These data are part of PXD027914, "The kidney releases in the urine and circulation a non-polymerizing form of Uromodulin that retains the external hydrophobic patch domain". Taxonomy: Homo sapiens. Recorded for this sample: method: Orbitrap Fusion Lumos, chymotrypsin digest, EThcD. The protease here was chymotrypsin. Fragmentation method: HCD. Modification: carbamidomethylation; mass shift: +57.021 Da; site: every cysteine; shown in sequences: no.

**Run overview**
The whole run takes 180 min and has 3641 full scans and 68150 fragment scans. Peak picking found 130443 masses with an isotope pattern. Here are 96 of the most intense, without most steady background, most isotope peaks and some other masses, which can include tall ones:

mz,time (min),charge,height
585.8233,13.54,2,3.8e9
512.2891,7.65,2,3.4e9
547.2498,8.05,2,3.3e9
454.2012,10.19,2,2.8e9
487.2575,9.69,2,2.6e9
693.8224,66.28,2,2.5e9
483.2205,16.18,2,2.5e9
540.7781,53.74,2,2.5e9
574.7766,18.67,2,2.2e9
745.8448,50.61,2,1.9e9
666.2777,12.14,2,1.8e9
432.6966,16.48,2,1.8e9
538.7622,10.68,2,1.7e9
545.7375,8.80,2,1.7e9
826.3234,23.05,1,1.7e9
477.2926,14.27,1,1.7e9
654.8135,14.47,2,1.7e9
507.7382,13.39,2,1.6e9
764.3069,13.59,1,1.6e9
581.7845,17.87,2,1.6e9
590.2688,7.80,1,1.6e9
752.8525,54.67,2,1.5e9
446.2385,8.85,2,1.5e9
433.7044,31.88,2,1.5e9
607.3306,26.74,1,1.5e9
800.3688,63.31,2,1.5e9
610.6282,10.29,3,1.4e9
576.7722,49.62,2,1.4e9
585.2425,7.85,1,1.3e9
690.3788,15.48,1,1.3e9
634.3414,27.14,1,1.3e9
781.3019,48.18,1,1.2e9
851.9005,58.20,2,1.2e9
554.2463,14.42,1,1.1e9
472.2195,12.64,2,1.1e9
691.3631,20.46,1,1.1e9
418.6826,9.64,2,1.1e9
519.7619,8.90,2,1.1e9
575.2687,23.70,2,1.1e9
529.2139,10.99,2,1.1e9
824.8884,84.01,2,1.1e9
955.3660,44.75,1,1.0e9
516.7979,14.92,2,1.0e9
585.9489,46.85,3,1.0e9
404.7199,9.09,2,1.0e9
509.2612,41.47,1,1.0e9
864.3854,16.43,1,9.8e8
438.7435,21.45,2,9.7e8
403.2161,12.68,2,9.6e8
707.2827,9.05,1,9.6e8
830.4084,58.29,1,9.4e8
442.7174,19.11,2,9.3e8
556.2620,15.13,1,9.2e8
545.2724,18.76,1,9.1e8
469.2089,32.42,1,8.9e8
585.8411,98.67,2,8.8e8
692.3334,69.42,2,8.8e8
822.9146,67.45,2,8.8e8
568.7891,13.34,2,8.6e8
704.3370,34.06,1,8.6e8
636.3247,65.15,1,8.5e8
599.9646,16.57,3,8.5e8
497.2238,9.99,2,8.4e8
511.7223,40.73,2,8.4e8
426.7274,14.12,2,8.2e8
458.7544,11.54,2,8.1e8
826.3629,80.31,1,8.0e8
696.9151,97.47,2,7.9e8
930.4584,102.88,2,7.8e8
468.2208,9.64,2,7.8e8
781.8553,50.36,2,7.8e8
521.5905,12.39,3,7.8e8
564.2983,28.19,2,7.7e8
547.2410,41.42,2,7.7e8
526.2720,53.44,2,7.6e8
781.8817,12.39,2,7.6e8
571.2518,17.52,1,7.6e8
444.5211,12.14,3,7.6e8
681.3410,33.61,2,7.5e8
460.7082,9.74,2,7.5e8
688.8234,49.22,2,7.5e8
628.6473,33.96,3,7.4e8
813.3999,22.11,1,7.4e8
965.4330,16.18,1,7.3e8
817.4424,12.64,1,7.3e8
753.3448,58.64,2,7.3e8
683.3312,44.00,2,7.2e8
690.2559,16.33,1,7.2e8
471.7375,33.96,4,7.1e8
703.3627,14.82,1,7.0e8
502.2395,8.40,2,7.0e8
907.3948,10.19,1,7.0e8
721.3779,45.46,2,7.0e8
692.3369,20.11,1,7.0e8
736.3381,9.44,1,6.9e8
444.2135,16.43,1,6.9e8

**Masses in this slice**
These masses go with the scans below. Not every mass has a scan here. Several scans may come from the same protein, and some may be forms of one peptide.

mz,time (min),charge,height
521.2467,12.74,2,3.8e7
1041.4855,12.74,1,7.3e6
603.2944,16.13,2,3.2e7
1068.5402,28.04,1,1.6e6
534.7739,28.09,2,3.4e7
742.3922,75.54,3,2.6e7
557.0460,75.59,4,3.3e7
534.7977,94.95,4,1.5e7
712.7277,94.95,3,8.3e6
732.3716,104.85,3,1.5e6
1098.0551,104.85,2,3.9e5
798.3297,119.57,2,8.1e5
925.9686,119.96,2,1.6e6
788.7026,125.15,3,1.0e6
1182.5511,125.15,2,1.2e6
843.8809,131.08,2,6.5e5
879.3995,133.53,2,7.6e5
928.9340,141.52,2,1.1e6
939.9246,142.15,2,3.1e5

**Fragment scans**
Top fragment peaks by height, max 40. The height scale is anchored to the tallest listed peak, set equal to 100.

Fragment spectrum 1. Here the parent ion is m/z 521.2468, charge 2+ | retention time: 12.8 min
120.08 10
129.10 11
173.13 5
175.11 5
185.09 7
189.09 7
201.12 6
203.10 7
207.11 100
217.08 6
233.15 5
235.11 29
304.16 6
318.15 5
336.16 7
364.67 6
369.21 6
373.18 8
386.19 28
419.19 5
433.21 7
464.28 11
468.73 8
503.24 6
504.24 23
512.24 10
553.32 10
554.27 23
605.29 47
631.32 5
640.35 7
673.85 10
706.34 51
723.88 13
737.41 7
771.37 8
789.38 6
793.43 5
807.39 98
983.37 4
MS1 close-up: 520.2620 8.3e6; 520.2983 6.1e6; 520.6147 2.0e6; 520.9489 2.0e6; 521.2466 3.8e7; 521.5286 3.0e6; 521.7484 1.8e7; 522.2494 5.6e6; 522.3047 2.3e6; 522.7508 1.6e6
Peptide matches: {"SFTTTAERE": "99%"}
Protein: Actin, cytoplasmic 2 (ACTG1, P63261) (or a close relative)
Peak identities:
207.11,a2
807.39,y7
706.34,y6
605.29,y5
235.11,b2
504.24,y4
120.08,imm(F)
512.24,prec-H2O++
468.73,y8-H2O++
185.09,internal TT-H2O
336.16,b3
433.21,y3
203.10,internal TT
789.38,y7-H2O
304.16,y2
419.19,b4-H2O
318.15,b3-H2O
175.11,internal TT-CO

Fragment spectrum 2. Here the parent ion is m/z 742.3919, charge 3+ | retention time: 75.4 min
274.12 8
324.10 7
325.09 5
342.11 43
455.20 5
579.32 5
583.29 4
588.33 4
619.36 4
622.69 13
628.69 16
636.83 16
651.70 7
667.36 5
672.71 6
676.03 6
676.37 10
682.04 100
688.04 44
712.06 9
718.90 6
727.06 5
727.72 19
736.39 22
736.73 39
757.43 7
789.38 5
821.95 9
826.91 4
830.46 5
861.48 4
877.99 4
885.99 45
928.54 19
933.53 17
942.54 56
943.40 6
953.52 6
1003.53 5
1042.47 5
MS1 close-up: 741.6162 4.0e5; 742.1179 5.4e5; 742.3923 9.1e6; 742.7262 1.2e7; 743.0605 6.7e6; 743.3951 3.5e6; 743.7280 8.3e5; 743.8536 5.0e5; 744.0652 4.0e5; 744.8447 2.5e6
Peptide matches: {"TTTAEREIVRDIKEKLCY": "90%"}
Protein: Actin, cytoplasmic 2 (ACTG1, P63261) (or a close relative)
Peak identities:
942.54,b16++
885.99,b15++
342.11,y2
736.73,prec-NH3+++
736.39,prec-H2O+++
933.53,b16-H2O++
636.83,b11++
821.95,b14++
274.12,internal LC
757.43,b13++
324.10,y2-H2O
953.52,y7
718.90,y11++
789.38,b7
455.20,y3
1003.53,y16-NH3++
579.32,b10++
583.29,y4
861.48,y13++

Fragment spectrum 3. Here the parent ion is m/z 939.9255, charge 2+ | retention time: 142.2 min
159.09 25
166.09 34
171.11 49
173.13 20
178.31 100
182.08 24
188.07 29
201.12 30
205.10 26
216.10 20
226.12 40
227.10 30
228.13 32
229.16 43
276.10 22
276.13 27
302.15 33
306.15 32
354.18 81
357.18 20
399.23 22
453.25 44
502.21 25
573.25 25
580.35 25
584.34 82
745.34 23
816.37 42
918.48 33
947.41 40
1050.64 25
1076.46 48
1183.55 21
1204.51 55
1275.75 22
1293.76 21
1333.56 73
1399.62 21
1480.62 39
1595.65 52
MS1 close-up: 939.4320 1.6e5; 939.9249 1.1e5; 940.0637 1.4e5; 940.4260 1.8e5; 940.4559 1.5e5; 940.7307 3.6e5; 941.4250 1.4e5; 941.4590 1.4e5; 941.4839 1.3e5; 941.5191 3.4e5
Peptide matches: none found

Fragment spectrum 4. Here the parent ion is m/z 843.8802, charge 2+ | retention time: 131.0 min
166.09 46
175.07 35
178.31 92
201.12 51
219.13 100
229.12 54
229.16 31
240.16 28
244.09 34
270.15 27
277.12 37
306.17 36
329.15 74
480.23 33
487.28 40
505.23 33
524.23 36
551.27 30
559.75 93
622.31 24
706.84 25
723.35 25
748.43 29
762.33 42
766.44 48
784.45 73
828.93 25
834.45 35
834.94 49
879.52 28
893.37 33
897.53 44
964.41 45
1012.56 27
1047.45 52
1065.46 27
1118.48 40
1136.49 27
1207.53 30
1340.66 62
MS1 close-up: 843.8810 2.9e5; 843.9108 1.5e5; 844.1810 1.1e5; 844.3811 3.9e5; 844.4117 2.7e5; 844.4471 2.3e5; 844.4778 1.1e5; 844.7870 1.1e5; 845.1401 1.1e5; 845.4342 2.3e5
Peptide matches: {"LDFEQEMATAASSSSL": "99%"}
Protein: Actin, cytoplasmic 2 (ACTG1, P63261) (or a close relative)
Peak identities:
219.13,y2
229.12,b2
1047.45,b9-H2O
201.12,a2
964.41,b8
762.33,b6
1118.48,b10-H2O
277.12,internal FE
306.17,y3
175.07,internal SS
505.23,b4
893.37,b7
480.23,y5
551.27,y6
1207.53,b11
1136.49,b10
1065.46,b9
723.35,y8
622.31,y7

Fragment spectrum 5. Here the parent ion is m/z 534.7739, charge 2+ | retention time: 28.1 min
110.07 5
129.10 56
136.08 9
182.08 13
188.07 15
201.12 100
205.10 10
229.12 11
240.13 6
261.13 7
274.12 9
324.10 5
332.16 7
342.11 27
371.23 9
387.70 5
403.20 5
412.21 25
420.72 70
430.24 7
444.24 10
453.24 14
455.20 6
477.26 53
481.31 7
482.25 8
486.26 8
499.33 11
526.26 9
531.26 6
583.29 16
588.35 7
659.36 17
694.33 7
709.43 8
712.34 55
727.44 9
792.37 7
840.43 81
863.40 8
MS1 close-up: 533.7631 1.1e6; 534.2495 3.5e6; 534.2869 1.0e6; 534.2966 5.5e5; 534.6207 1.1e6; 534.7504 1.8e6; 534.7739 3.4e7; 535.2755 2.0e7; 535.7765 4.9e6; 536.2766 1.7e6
Relative to scan 2, the neutral mass is about 1156.62 Da lighter. Shared peaks include scan 2's y2, y3 and y4.
Peptide matches: {"DIKEKLCY": "99%"}
Protein: Actin, cytoplasmic 2 (ACTG1, P63261) (or a close relative)
Peak identities:
201.12,a2
840.43,y6
420.72,y6++
712.34,y5
477.26,y7++
342.11,y2
412.21,y6-NH3++
583.29,y4
182.08,y1
229.12,b2
499.33,internal IKEK
444.24,b7++
526.26,prec-NH3++
371.23,internal IKE
136.08,imm(Y)
727.44,b6
274.12,internal LC
709.43,b6-H2O
486.26,b4
694.33,y5-H2O
531.26,internal EKLC
455.20,y3
324.10,y2-H2O

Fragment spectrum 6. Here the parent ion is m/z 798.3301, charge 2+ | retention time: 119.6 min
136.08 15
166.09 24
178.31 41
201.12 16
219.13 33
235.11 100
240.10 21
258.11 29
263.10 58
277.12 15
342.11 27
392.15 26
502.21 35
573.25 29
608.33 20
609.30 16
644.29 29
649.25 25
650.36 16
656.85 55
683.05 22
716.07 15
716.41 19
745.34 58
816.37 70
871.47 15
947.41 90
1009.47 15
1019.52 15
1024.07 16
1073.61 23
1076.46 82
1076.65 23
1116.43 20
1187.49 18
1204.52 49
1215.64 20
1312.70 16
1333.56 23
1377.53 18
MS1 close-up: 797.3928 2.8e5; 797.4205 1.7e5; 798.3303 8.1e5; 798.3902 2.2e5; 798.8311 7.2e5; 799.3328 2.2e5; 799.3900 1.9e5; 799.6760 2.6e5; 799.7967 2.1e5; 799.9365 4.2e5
Peptide matches: unidentified

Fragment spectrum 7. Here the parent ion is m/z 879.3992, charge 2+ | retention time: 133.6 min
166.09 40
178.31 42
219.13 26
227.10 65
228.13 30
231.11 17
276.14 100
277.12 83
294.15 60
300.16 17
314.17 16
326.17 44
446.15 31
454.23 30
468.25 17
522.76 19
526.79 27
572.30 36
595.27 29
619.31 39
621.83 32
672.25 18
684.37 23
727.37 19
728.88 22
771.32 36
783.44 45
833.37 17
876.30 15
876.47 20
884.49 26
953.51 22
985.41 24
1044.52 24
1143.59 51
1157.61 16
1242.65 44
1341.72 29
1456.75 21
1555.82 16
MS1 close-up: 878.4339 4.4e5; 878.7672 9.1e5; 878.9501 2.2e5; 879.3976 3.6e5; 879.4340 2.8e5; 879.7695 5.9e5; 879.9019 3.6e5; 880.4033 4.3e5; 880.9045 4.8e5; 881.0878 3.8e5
Compared with scan 4, the neutral mass is about 71.04 Da heavier. Shared peaks include that scan's y2. Moved by the same mass: scan 4's b2 to 300.16 (b3 here), b6 to 833.37 (b7 here).
Peptide matches: {"ALDFEQEMATAASSSSL": "60%"}
Protein: Actin, cytoplasmic 2 (ACTG1, P63261) (or a close relative), if the peptide is right
Peak identities:
219.13,y2
300.16,b3
833.37,b7

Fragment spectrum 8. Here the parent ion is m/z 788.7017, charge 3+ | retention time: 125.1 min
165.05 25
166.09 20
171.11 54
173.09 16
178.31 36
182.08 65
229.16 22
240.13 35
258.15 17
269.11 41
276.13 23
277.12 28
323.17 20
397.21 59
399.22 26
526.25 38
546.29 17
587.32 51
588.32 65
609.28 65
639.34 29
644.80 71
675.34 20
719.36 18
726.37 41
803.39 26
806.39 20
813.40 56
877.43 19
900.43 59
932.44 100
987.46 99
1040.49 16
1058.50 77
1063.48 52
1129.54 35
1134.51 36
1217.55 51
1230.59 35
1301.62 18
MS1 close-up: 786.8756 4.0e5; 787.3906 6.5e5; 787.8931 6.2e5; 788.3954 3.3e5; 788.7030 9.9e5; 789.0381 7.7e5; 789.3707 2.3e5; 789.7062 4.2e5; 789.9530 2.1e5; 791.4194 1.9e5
Peptide matches: {"VALDFEQEMATAASSSSLEKSY": "99%"}
Protein: Actin, cytoplasmic 2 (ACTG1, P63261) (or a close relative)
Peak identities:
932.44,b8
987.46,y9
1058.50,y10
182.08,y1
397.21,y3
900.43,y8
813.40,y7
171.11,b2
1063.48,b9
1217.55,b11-H2O
726.37,y6
269.11,y2
526.25,y4
1134.51,b10
1129.54,y11
240.13,internal EK-H2O
1230.59,y12
639.34,y5
277.12,internal FE
803.39,b7
399.22,b4
675.34,b6
1301.62,y13
258.15,internal EK
546.29,b5
173.09,internal AT
1040.49,y10-H2O

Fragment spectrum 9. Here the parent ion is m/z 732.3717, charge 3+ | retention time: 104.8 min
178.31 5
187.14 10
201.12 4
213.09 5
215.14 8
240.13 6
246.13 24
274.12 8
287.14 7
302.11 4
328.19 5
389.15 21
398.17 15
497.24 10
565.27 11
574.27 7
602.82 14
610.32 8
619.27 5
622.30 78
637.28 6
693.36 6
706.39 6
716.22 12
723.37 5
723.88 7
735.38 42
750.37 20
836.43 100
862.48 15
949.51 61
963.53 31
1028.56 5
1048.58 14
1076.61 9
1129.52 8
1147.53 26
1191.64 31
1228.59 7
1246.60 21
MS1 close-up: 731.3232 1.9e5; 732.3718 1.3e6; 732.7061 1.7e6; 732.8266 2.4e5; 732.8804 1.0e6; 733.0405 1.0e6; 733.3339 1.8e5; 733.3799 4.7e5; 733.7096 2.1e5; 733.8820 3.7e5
Peptide matches: {"EKSYELPDGQVITIGNERF": "90%"}
Protein: Actin, cytoplasmic 2 (ACTG1, P63261) (or a close relative)
Peak identities:
836.43,y7
622.30,y5
949.51,y8
735.38,y6
1147.53,b10
1246.60,b11
750.37,b6
398.17,internal PDGQ
1048.58,y9
565.27,y4
187.14,internal IT-CO
497.24,internal PDGQV
1129.52,b10-H2O
610.32,internal PDGQVI
215.14,internal IT
1228.59,b11-H2O
574.27,b10++
723.88,y13++ M+1
240.13,b2-H2O
637.28,b5
213.09,internal PD
723.37,y13++
619.27,b5-H2O

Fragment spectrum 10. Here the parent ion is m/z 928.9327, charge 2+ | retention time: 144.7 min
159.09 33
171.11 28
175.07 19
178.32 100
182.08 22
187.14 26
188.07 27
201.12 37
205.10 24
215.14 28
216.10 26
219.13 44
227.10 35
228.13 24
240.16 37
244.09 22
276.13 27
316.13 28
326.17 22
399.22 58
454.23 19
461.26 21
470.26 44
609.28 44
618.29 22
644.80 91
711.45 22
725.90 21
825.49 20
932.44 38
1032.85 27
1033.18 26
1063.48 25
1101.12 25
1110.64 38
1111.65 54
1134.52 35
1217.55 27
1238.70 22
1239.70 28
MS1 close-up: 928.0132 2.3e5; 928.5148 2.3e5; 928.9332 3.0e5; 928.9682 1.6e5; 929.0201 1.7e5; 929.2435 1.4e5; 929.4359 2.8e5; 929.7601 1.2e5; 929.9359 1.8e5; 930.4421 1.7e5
Relative to scan 4, the neutral mass is about 170.11 Da heavier. Recurring here: scan 4's y2. Moved by the same mass: scan 4's b2 to 399.22 (b4 here), b6 to 932.44 (b8 here), b7 to 1063.48 (b9 here), b8 to 1134.52 (b10 here).
Peptide matches: {"VALDFEQEMATAASSSSL": "90%"}
Protein: Actin, cytoplasmic 2 (ACTG1, P63261) (or a close relative)
Peak identities:
399.22,b4
219.13,y2
932.44,b8
201.12,y2-H2O
1134.52,b10
171.11,b2
1217.55,b11-H2O
1063.48,b9
Likely also present: ARVTALVNWVQQTLAAN, 2+, precursor 928.01. Ions: b7 711.45, b8 825.49, b10 1110.64, b11 1238.70

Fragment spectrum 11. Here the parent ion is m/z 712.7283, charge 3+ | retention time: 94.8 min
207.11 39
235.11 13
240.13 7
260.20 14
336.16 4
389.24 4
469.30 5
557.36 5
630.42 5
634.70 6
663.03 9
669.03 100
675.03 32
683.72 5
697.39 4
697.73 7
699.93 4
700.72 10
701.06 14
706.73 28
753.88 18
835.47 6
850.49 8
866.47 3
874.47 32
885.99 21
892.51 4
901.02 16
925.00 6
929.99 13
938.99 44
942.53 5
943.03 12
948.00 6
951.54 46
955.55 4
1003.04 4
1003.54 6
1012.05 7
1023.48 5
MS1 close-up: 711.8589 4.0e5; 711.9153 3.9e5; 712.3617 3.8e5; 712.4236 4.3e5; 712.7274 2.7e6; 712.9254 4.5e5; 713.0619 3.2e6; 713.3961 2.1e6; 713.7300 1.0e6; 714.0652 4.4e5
Peptide matches: {"SFTTTAEREIVRDIKEKL": "99%"}
Protein: Actin, cytoplasmic 2 (ACTG1, P63261) (or a close relative)
Peak identities:
951.54,y16++
938.99,b16++
207.11,a2
874.47,b15++
706.73,prec-H2O+++
753.88,b13++
901.02,y15++
260.20,y2
235.11,b2
929.99,b16-H2O++
943.03,y16-NH3++
850.49,y14++
1003.54,b17++ M+1
634.70,y16+++
1023.48,b9
630.42,y5
942.53,y16-H2O++
557.36,y9++
683.72,y17+++
892.51,y15-NH3++
1003.04,b17++
389.24,y3
699.93,y11++
336.16,b3

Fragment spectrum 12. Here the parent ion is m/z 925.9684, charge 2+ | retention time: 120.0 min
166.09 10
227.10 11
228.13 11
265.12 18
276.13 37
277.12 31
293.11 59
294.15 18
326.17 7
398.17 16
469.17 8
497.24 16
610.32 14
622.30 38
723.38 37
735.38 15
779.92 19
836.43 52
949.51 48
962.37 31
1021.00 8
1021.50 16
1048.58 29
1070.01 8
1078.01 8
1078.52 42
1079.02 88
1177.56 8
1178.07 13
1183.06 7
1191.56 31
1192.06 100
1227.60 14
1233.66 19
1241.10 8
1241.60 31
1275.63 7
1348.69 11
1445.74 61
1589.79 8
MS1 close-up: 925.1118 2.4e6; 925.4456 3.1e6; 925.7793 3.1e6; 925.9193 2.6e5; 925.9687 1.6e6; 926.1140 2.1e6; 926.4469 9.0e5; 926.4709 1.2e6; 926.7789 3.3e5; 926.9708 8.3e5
Relative to scan 9, the neutral mass is about 344.17 Da lighter. Shared peaks include that scan's y5, y6, y7, y8, y9 and y13++. Shifted by that mass: scan 9's b5 to 293.11 (b2 here).
Peptide matches: {"YELPDGQVITIGNERF": "99%"}
Protein: Actin, cytoplasmic 2 (ACTG1, P63261) (or a close relative)
Peak identities:
1445.74,y13
293.11,b2
836.43,y7
949.51,y8
622.30,y5
723.38,y13++
1048.58,y9
1233.66,y11
779.92,y14++
265.12,a2
398.17,internal PDGQ
497.24,internal PDGQV
735.38,y6
610.32,internal PDGQVI
1348.69,y12
228.13,internal QV
166.09,y1
326.17,internal LPD

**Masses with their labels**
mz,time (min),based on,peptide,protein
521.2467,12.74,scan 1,SFTTTAERE,ACTG1 (or a close relative)
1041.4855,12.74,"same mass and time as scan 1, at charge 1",SFTTTAERE,ACTG1 (or a close relative)
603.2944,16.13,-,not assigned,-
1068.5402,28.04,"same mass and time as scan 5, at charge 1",DIKEKLCY,ACTG1 (or a close relative)
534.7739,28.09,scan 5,DIKEKLCY,ACTG1 (or a close relative)
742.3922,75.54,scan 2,TTTAEREIVRDIKEKLCY,ACTG1 (or a close relative)
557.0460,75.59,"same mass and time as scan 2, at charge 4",TTTAEREIVRDIKEKLCY,ACTG1 (or a close relative)
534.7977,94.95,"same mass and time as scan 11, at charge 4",SFTTTAEREIVRDIKEKL,ACTG1 (or a close relative)
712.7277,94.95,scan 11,SFTTTAEREIVRDIKEKL,ACTG1 (or a close relative)
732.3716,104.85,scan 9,EKSYELPDGQVITIGNERF,ACTG1 (or a close relative)
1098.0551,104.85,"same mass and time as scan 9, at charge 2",EKSYELPDGQVITIGNERF,ACTG1 (or a close relative)
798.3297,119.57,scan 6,not assigned,-
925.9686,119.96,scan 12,YELPDGQVITIGNERF,ACTG1 (or a close relative)
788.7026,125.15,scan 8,VALDFEQEMATAASSSSLEKSY,ACTG1 (or a close relative)
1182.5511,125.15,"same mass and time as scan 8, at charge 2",VALDFEQEMATAASSSSLEKSY,ACTG1 (or a close relative)
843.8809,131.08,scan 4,LDFEQEMATAASSSSL,ACTG1 (or a close relative)
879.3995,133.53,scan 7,ALDFEQEMATAASSSSL (uncertain),"ACTG1 (or a close relative), if the peptide is right"
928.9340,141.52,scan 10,VALDFEQEMATAASSSSL,ACTG1 (or a close relative)
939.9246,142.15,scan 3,not assigned,-

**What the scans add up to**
- Scans 1, 2, 4, 5, 8, 9, 10, 11 and 12: 9 peptides of Actin, cytoplasmic 2 (ACTG1, P63261). These scans cover residues 199-255 of its 375 residues. Each could also come from a close relative. Scan 7 may belong here too.